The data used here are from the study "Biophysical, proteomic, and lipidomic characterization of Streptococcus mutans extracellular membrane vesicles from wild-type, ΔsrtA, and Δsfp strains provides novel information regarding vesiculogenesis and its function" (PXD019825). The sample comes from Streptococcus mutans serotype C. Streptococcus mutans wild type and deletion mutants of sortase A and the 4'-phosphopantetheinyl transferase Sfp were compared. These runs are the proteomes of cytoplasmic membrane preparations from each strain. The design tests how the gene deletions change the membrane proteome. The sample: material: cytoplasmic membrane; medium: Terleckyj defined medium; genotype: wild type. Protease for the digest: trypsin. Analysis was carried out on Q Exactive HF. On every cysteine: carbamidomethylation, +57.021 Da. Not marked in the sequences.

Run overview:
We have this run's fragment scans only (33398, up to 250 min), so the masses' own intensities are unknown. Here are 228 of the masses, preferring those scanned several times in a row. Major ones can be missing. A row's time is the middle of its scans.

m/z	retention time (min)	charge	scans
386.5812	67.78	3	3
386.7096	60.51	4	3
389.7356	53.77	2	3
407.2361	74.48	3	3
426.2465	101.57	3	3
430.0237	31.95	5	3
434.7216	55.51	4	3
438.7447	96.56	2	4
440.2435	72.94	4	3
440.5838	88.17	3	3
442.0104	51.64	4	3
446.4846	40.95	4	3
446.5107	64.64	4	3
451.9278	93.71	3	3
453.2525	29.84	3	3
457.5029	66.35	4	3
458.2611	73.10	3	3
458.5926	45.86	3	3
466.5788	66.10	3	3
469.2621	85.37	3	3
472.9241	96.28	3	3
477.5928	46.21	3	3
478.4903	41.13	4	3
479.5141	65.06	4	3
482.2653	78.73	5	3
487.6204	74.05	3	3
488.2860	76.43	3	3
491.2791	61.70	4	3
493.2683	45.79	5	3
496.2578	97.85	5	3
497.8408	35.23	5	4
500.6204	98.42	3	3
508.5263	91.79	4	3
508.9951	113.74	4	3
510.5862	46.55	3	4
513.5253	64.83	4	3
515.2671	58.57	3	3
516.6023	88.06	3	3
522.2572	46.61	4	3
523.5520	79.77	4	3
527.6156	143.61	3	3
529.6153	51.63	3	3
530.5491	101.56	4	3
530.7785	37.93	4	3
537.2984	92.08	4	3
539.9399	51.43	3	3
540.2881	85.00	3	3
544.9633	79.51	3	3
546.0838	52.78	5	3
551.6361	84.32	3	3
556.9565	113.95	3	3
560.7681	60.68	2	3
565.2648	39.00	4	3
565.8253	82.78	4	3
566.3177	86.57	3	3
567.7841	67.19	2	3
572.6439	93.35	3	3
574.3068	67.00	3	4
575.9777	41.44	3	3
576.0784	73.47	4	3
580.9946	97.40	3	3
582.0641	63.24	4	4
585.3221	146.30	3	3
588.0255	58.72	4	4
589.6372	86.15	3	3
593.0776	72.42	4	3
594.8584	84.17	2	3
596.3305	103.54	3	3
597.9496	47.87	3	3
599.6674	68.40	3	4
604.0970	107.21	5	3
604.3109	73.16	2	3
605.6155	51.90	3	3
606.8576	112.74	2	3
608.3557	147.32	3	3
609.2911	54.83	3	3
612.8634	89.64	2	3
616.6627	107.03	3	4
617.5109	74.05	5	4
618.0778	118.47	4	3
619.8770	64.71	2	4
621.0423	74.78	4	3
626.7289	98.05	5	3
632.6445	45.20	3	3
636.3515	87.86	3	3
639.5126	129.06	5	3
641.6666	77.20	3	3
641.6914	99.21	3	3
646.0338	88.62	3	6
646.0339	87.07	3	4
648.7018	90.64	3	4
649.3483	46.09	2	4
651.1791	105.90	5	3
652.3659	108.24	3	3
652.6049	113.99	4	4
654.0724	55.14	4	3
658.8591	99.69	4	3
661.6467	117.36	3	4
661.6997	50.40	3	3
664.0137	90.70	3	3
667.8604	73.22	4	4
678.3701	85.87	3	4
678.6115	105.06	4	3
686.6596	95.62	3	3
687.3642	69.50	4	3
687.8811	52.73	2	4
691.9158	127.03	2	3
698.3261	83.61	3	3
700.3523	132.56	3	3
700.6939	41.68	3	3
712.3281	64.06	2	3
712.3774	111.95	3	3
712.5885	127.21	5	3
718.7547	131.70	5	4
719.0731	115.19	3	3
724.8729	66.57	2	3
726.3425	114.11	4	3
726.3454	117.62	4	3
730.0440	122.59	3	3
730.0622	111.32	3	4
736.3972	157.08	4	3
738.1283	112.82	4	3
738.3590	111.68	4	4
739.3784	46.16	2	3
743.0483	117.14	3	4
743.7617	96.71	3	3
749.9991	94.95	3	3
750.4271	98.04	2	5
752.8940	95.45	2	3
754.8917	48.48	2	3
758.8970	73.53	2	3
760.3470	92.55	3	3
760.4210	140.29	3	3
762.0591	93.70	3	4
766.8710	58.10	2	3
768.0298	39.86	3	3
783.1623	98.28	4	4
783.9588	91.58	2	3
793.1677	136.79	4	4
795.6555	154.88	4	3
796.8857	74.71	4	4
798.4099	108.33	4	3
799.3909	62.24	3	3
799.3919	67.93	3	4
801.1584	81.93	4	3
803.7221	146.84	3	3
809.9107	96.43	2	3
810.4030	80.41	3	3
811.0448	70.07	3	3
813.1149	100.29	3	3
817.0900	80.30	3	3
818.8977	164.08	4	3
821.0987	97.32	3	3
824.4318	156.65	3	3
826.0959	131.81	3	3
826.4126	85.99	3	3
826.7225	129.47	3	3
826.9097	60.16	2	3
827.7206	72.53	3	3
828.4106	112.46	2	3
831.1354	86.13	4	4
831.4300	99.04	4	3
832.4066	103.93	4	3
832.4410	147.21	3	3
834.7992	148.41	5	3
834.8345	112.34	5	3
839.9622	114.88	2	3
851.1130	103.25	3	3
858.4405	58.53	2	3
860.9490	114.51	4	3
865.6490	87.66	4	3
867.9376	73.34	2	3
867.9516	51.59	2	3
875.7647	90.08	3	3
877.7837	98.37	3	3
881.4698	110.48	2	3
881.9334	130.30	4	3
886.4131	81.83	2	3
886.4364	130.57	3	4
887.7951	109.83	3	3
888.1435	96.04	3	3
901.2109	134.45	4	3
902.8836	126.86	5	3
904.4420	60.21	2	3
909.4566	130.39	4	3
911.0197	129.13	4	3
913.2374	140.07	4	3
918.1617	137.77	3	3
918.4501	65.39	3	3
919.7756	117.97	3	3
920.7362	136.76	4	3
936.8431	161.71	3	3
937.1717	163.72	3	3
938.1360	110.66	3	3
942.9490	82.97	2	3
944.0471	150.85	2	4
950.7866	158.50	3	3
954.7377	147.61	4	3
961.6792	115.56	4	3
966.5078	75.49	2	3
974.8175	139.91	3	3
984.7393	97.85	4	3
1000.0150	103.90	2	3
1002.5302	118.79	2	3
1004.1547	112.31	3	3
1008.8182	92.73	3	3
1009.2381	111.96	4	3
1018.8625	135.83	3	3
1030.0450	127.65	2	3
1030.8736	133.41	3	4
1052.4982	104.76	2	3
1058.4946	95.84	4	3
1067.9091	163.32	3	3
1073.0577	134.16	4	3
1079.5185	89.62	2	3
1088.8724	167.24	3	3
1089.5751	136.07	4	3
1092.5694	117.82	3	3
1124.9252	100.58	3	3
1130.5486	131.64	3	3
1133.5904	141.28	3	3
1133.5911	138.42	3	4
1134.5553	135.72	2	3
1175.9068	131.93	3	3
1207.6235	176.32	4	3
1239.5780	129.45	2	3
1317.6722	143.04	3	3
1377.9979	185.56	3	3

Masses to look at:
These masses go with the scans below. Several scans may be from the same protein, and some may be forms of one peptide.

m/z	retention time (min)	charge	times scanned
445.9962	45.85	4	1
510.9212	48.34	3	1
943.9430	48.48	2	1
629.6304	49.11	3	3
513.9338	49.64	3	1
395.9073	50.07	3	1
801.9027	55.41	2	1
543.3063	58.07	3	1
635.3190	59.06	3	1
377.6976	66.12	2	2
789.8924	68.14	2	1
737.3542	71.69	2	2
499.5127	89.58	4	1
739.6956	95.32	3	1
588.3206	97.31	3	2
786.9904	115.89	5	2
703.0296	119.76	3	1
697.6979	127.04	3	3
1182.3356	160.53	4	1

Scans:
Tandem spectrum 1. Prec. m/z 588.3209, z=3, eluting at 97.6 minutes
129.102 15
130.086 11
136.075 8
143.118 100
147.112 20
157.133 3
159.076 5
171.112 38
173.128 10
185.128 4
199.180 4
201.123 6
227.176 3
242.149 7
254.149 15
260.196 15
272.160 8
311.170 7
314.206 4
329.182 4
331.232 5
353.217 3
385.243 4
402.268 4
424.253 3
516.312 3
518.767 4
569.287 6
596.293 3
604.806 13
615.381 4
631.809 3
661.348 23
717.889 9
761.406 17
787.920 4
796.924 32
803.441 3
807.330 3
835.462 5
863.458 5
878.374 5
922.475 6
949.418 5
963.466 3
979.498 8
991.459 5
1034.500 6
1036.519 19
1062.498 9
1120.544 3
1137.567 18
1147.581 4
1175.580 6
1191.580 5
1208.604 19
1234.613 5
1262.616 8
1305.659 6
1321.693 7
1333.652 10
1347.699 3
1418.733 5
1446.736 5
Peak identities: 147.11: y1; 260.20: y2; 796.92: y13(2+); 171.11: b2; 129.10: y1-H2O; 130.09: y1-NH3; 787.92: y13-H2O(2+); 353.22: b4-H2O; 143.12: a2
Possible peptides:
* AVSINKTRENNFEIK	60%

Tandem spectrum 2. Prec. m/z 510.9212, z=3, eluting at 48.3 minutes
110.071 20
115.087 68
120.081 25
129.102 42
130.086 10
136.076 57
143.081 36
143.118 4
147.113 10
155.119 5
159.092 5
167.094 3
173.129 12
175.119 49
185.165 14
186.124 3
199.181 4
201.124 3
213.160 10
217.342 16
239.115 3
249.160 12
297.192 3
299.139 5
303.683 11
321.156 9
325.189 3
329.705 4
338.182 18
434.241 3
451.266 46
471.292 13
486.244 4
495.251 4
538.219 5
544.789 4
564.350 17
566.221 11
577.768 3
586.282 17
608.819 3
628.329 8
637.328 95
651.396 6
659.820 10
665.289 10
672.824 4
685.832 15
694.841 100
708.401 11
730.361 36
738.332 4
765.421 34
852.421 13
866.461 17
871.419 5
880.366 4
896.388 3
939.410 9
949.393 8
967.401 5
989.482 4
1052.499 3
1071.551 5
Peak identities: none made
Possible peptides: unidentified

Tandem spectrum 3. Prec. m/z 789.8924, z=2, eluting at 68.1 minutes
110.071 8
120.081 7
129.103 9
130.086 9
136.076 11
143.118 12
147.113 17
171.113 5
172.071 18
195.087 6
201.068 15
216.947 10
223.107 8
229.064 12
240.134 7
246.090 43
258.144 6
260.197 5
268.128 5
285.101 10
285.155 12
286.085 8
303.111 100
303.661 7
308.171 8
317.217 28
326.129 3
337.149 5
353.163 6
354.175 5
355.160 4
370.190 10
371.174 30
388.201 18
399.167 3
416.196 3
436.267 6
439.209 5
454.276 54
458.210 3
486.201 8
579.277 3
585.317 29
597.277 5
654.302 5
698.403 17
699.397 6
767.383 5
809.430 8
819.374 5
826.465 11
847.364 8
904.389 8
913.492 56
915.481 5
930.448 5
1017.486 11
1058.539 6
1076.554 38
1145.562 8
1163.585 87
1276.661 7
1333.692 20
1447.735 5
Peak identities: 147.11: y1; 260.20: y2; 317.22: y3; 454.28: y4; 585.32: y5; 698.40: y6; 826.47: y7; 913.49: y8; 1076.55: y9; 1163.59: y10; 1276.66: y11; 1333.69: y12; 1447.74: y13; 246.09: b2; 303.11: b3; 416.20: b4; 129.10: y1-H2O; 130.09: y1-NH3; 436.27: y4-H2O; 809.43: y7-NH3; 1058.54: y9-H2O; 229.06: b2-NH3; 285.10: b3-H2O; 286.09: b3-NH3; 399.17: b4-NH3; 486.20: b5-NH3; 388.20: a4; 143.12: internal GL-CO; 171.11: internal GL; 172.07: internal NG; 195.09: internal HG; 240.13: internal GLS-H2O; 258.14: internal GLS; 285.16: internal NGL; 308.17: internal HGL; 326.13: internal MHG; 439.21: internal LMHG; 110.07: immonium H; 136.08: immonium Y
Possible peptides:
* MNGLSYSQLMHGLK	99%

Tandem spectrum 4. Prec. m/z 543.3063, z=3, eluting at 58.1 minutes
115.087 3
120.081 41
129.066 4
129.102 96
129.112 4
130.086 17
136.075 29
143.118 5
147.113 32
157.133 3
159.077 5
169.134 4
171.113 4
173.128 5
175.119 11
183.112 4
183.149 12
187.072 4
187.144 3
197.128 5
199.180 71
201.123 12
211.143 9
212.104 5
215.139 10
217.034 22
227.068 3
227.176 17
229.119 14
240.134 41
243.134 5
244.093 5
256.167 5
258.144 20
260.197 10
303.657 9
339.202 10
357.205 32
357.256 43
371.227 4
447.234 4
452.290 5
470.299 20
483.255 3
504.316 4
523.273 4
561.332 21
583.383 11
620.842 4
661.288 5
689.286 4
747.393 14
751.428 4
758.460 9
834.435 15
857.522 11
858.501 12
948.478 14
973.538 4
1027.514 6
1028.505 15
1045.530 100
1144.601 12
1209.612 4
Peak identities: 147.11: y1; 260.20: y2; 357.26: y3; 504.32: y4; 561.33: y5; 747.39: y7; 834.44: y8; 948.48: y9; 1045.53: y10; 523.27: y10(2+); 1144.60: y11; 227.18: b2; 583.38: b5; 129.10: y1-H2O; 130.09: y1-NH3; 1027.51: y10-H2O; 1028.51: y10-NH3; 199.18: a2; 159.08: internal GE-CO; 169.13: internal VP-CO; 183.15: internal PL-CO; 187.07: internal GE; 197.13: internal VP; 211.14: internal PL; 212.10: internal PN; 215.14: internal LE-CO; 240.13: internal EK-H2O; 243.13: internal LE; 244.09: internal GEG; 258.14: internal EK; 371.23: internal LEK; 470.30: internal LEKV; 120.08: immonium F
Possible peptides:
* LLEKVPNSGEGFPLK	99%

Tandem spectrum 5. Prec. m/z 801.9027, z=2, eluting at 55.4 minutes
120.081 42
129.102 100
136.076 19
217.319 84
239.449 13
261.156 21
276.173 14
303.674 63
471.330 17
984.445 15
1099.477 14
Peak identities: 261.16: y2; 984.45: y8; 276.17: b2; 129.10: y1-H2O; 120.08: immonium F
Possible peptides:
* KFTLQDTTFMQNK isolated at M+1	90%

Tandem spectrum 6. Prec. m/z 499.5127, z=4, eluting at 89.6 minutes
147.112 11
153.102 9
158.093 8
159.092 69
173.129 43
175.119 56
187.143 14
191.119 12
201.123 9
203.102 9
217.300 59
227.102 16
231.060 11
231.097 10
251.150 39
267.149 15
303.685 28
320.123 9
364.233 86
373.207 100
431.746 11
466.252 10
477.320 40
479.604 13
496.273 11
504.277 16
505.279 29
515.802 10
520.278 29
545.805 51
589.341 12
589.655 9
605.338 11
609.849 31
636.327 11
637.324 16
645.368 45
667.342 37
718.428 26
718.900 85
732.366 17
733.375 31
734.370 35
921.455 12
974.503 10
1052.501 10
Peak identities: 175.12: y1; 431.75: y7(2+); 496.27: y8(2+); 545.81: y9(2+); 609.85: y10(2+); 645.37: y11(2+); 718.90: y12(2+); 479.60: y12(3+); 158.09: y1-NH3; 974.50: y8-NH3
Possible peptides:
* GGDDTLFAKVEGVVRFER	90%
Likely also present: LHLIPSGIFFPEK, 3+, precursor 499.95. Ions: 147.11: y1; 251.15: b2; 364.23: b3; 373.21: y3; 477.32: b4; 520.28: y4; 667.34: y5; 718.43: b7

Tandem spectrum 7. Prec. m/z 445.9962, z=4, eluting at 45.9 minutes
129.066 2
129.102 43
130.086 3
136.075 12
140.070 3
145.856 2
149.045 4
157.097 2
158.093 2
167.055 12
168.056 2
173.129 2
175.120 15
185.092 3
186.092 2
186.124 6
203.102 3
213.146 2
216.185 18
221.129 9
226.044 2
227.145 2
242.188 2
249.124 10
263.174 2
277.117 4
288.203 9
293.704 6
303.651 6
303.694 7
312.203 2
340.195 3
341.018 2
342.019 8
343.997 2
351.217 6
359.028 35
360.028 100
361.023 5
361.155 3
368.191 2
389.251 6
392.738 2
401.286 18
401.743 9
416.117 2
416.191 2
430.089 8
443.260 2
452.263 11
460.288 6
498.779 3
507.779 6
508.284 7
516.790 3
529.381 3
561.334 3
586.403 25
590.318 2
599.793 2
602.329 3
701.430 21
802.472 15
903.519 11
Peak identities: 175.12: y1; 288.20: y2; 401.29: y3; 529.38: y4; 586.40: y5; 293.70: y5(2+); 701.43: y6; 351.22: y6(2+); 802.47: y7; 401.74: y7(2+); 903.52: y8; 452.26: y8(2+); 516.79: y9(2+); 590.32: y10(2+); 242.19: b2; 602.33: b6; 158.09: y1-NH3; 392.74: y7-H2O(2+); 443.26: y8-H2O(2+); 507.78: y9-H2O(2+); 508.28: y9-NH3(2+); 361.16: internal AGMT
Possible peptides:
* LKAGMTFETTDGKLIR	99%

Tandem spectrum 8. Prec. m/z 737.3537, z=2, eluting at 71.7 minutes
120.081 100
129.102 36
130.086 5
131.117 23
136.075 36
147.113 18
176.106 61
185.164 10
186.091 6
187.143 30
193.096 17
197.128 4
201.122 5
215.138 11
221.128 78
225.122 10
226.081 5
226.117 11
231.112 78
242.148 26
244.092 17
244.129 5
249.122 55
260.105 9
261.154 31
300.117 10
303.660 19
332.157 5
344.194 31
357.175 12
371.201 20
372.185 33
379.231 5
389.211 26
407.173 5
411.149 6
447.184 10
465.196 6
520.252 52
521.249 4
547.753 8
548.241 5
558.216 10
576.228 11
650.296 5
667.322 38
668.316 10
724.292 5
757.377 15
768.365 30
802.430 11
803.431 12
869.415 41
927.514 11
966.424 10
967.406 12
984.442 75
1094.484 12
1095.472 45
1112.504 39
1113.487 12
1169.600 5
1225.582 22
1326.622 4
Peak identities: 147.11: y1; 261.15: y2; 389.21: y3; 520.25: y4; 667.32: y5; 768.37: y6; 869.42: y7; 984.44: y8; 1112.50: y9; 1225.58: y10; 1326.62: y11; 249.12: b2; 129.10: y1-H2O; 130.09: y1-NH3; 244.13: y2-NH3; 371.20: y3-H2O; 372.19: y3-NH3; 650.30: y5-NH3; 966.42: y8-H2O; 967.41: y8-NH3; 1094.48: y9-H2O; 1095.47: y9-NH3; 547.75: y9-H2O(2+); 548.24: y9-NH3(2+); 231.11: b2-H2O; 344.19: b3-H2O; 221.13: a2; 187.14: internal TL-CO; 197.13: internal TL-H2O; 215.14: internal TL; 242.15: internal LQ; 244.09: internal QD; 260.11: internal MQ; 357.18: internal LQD; 407.17: internal FMQ; 465.20: internal DTTF; 120.08: immonium F
Possible peptides:
* FTLQDTTFMQNK	99%

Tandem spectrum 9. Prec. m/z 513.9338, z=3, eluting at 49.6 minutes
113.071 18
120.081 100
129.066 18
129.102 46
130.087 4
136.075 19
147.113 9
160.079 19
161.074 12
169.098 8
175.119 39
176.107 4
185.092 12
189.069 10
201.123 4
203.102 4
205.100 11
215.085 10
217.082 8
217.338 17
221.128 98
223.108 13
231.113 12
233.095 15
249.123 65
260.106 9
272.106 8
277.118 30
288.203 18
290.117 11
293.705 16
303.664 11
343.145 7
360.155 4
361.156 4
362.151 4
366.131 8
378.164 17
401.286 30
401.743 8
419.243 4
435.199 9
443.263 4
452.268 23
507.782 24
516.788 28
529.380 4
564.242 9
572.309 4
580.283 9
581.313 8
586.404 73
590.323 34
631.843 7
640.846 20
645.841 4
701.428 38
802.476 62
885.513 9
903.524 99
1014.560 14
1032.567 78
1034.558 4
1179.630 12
Relative to scan 7, the neutral mass is about 241.18 Da lighter. Recurring here: that scan's y5(2+), y6, y7, y7(2+), y8, y8(2+), y9(2+) and y10(2+). Moved by the same mass: scan 7's b6 to 361.16 (b4 here).
Peak identities: 175.12: y1; 288.20: y2; 401.29: y3; 529.38: y4; 586.40: y5; 293.71: y5(2+); 701.43: y6; 802.48: y7; 401.74: y7(2+); 903.52: y8; 452.27: y8(2+); 1032.57: y9; 516.79: y9(2+); 1179.63: y10; 590.32: y10(2+); 640.85: y11(2+); 129.07: b2; 260.11: b3; 361.16: b4; 885.51: y8-H2O; 443.26: y8-H2O(2+); 1014.56: y9-H2O; 507.78: y9-H2O(2+); 581.31: y10-H2O(2+); 631.84: y11-H2O(2+); 343.15: b4-H2O; 161.07: internal GM-CO; 185.09: internal TT-H2O; 189.07: internal GM; 203.10: internal TT; 205.10: internal MT-CO; 215.09: internal MT-H2O; 217.08: internal TD; 221.13: internal TF-CO; 231.11: internal TF-H2O; 233.10: internal MT; 249.12: internal TF; 272.11: internal GMT-H2O; 277.12: internal FE; 290.12: internal GMT; 360.16: internal TFE-H2O; 378.16: internal TFE; 120.08: immonium F
Possible peptides:
* AGMTFETTDGKLIR	99%

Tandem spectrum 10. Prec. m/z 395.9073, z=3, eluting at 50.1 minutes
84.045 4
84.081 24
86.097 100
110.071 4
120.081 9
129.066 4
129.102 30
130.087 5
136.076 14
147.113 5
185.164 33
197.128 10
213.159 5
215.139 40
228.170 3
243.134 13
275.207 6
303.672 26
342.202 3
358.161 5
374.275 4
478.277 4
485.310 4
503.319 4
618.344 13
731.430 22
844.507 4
Peak identities: 147.11: y1; 275.21: y2; 374.28: y3; 503.32: y4; 618.34: y5; 731.43: y6; 844.51: y7; 213.16: b2; 342.20: b3; 129.10: y1-H2O; 130.09: y1-NH3; 485.31: y4-H2O; 478.28: y8-H2O(2+); 185.16: a2; 215.14: internal IE-CO; 228.17: internal VK; 243.13: internal IE; 358.16: internal LDE; 84.05: immonium E-H2O; 84.08: immonium K-NH3; 86.10: immonium L/I
Possible peptides:
* VIEILDEVKK	99%

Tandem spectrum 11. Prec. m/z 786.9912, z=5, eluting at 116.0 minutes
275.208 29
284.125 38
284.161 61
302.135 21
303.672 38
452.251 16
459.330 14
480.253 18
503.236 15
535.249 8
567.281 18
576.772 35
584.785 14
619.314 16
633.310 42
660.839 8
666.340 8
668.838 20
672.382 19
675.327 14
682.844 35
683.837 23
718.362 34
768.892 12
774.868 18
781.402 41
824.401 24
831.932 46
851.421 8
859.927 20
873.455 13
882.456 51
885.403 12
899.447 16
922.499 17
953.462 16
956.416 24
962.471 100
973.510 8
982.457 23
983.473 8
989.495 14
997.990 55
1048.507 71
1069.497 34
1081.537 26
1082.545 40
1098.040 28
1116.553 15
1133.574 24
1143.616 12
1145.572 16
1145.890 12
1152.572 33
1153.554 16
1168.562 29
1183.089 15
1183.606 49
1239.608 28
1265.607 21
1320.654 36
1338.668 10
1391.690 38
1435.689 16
Peak identities: none made
Possible peptides: no reliable match

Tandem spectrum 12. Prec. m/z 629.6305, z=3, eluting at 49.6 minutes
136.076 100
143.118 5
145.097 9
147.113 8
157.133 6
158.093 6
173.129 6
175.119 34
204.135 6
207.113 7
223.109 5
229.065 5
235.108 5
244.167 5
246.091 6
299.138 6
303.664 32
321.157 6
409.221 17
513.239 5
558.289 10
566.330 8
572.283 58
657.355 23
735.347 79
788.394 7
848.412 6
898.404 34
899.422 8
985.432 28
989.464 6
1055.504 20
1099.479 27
Peak identities: 175.12: y1; 409.22: y3; 572.28: y4; 735.35: y5; 898.40: y6; 985.43: y7; 1099.48: y8; 558.29: b5; 657.36: b6; 788.39: b7; 989.46: b9; 158.09: y1-NH3; 321.16: y2-NH3; 145.10: a2; 207.11: internal YA-CO; 235.11: internal YA; 246.09: internal MN; 136.08: immonium Y
Possible peptides:
* TAKEQVMNSYYYAYR	99%

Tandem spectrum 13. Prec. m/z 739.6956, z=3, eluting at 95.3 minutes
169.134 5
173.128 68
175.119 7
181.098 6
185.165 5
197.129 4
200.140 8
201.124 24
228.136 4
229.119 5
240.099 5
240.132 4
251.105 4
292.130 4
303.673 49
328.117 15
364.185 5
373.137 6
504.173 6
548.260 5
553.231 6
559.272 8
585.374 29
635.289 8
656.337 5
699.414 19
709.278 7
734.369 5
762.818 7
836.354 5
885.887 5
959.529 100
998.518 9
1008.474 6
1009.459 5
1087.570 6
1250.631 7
Peak identities: none made
Possible peptides: unidentified

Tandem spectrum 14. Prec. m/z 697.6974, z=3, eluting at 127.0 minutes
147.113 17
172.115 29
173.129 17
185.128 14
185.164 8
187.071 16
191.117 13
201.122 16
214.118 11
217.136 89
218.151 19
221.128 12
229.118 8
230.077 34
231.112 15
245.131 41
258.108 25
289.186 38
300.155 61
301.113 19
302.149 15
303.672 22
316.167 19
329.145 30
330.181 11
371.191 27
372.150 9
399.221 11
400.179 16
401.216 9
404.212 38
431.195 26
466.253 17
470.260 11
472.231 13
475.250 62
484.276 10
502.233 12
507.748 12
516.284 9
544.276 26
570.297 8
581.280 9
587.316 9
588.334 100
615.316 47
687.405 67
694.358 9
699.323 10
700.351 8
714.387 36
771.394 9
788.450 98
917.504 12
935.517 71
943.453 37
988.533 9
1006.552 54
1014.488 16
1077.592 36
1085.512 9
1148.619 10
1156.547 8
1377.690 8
Peak identities: 147.11: y1; 218.15: y2; 289.19: y3; 404.21: y4; 475.25: y5; 588.33: y6; 687.41: y7; 788.45: y8; 935.52: y9; 1006.55: y10; 1077.59: y11; 1148.62: y12; 1377.69: y14; 245.13: b2; 316.17: b3; 431.20: b4; 544.28: b5; 615.32: b6; 714.39: b7; 943.45: b9; 1014.49: b10; 201.12: y2-NH3; 917.50: y9-H2O; 988.53: y10-H2O; 217.14: a2; 516.28: a5; 185.13: internal LA; 187.07: internal AD; 214.12: internal VN; 229.12: internal DL; 230.08: internal ND; 258.11: internal DAA; 300.16: internal LAD; 301.11: internal NDA; 329.15: internal VND; 371.19: internal ADLA; 372.15: internal NDAA; 399.22: internal DLAV; 400.18: internal AVND
Possible peptides:
* MLADLAVNDAAAFTVLADAAK	99%

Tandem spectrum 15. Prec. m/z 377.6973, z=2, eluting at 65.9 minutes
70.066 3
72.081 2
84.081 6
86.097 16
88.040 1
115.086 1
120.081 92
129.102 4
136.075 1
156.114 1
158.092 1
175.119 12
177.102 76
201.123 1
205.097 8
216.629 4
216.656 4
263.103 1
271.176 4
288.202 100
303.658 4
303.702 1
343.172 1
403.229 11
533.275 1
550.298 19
Peak identities: none made
Possible peptides: no peptide assigned

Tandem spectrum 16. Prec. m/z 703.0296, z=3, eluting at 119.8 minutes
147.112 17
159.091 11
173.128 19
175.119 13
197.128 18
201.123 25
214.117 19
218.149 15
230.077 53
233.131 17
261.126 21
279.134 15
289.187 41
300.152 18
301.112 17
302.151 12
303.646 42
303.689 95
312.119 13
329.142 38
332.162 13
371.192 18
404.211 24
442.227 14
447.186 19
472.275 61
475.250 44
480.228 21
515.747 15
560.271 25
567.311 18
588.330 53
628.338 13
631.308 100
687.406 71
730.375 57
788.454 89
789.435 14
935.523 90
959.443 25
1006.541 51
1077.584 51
Compared with scan 14, this peptide measures about 16.00 Da heavier. The peaks in common include scan 14's y4, y5, y6, y7, y8, y9, y10 and y11. Moved by the same mass: scan 14's b2 to 261.13, b3 to 332.16, b4 to 447.19, b5 to 560.27, b6 to 631.31.
Peak identities: 147.11: y1; 218.15: y2; 289.19: y3; 404.21: y4; 475.25: y5; 588.33: y6; 687.41: y7; 788.45: y8; 935.52: y9; 1006.54: y10; 1077.58: y11; 261.13: b2; 332.16: b3; 447.19: b4; 560.27: b5; 631.31: b6; 730.38: b7; 959.44: b9; 201.12: y2-NH3; 197.13: b2-CH4SO; 567.31: b6-CH4SO; 233.13: a2; 214.12: internal VN; 230.08: internal ND; 300.15: internal LAD; 301.11: internal NDA; 329.14: internal VND; 371.19: internal ADLA
Possible peptides:
* M(+15.99)LADLAVNDAAAFTVLADAAK	99%

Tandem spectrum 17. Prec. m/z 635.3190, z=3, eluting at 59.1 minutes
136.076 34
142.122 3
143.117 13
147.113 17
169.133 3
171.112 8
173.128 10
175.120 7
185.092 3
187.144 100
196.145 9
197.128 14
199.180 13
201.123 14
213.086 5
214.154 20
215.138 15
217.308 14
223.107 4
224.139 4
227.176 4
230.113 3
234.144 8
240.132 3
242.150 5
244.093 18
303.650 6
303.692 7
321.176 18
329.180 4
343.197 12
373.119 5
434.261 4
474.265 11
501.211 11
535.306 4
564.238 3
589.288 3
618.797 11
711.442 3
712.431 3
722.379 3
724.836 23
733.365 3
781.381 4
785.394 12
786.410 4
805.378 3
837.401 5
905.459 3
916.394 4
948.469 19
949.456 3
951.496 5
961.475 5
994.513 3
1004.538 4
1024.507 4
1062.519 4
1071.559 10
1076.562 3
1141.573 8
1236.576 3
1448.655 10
Peak identities: 147.11: y1; 234.14: y2; 321.18: y3; 434.26: y4; 535.31: y5; 785.39: y7; 948.47: y8; 1076.56: y9; 1236.58: y10; 618.80: y10(2+); 1448.66: y12; 724.84: y12(2+); 781.38: y13(2+); 215.14: b2; 343.20: b3; 197.13: b2-H2O; 187.14: a2; 173.13: internal IS-CO; 185.09: internal PD-CO; 201.12: internal IS; 213.09: internal PD; 214.15: internal IQ-CO; 242.15: internal IQ; 373.12: internal PDC; 501.21: internal PDCK; 136.08: immonium Y
Possible peptides:
* TIQLPDCKYSYTISSK	99%

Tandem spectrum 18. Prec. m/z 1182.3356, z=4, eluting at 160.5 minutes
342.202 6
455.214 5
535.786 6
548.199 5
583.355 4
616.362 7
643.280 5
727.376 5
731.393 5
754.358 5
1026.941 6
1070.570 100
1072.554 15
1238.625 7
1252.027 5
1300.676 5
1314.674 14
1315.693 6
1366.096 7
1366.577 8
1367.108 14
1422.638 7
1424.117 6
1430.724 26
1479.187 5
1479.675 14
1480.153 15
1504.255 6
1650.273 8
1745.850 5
Peak identities: none made
Possible peptides: unidentified

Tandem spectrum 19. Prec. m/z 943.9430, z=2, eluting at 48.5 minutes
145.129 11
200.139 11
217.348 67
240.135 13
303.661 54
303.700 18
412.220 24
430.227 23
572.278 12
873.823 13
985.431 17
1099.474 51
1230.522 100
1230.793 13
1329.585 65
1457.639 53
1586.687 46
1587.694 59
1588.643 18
Same neutral mass as scan 12, in a different charge state. The peaks in common include scan 12's y4, y7 and y8.
Peak identities: 572.28: y4; 985.43: y7; 1099.47: y8; 1230.52: y9; 1329.59: y10; 1457.64: y11; 1586.69: y12; 430.23: b4; 412.22: b4-H2O; 200.14: internal AK; 1587.69: y12 13C
Possible peptides:
* TAKEQVMNSYYYAYR	99%

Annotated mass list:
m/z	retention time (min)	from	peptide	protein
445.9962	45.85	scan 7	LKAGMTFETTDGKLIR	efp
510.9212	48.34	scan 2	unlabelled	-
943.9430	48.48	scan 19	TAKEQVMNSYYYAYR	rplT
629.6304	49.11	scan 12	TAKEQVMNSYYYAYR	rplT
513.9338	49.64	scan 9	AGMTFETTDGKLIR	efp
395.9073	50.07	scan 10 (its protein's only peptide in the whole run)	VIEILDEVKK	serB (rests on one peptide)
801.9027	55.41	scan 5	KFTLQDTTFMQNK isolated at M+1	Cysteine desulfurase (Q8DU92)
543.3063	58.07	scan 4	LLEKVPNSGEGFPLK	Cysteine desulfurase (Q8DU92)
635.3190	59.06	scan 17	TIQLPDCKYSYTISSK	Cysteine desulfurase (Q8DU92)
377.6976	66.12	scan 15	unlabelled	-
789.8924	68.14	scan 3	MNGLSYSQLMHGLK	rplT
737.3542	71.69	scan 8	FTLQDTTFMQNK	Cysteine desulfurase (Q8DU92)
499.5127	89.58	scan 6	GGDDTLFAKVEGVVRFER	rpmA
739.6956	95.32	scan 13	unlabelled	-
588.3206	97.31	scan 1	AVSINKTRENNFEIK (uncertain)	DUF4230 domain-containing protein (A0AAX1K285), if the peptide is right
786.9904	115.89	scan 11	unlabelled	-
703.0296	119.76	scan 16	M(+15.99)LADLAVNDAAAFTVLADAAK	rplT
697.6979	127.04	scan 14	MLADLAVNDAAAFTVLADAAK	rplT
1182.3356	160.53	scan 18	unlabelled	-

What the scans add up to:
- Scans 3, 12, 14, 16 and 19: 3 peptides of Large ribosomal subunit protein bL20 (rplT, Q8DV20). These scans cover residues 34-48, 71-84 and 94-114 of its 119 residues.
- Scans 4, 5, 8 and 17: 4 peptides of Cysteine desulfurase (SMU_1052, Q8DU92). These scans cover residues 6-21, 24-36 and 45-59 of its 115 residues.
- Scans 7 and 9: 2 peptides of Elongation factor P (efp, Q8DSE7). These scans cover residues 7-22 of its 186 residues.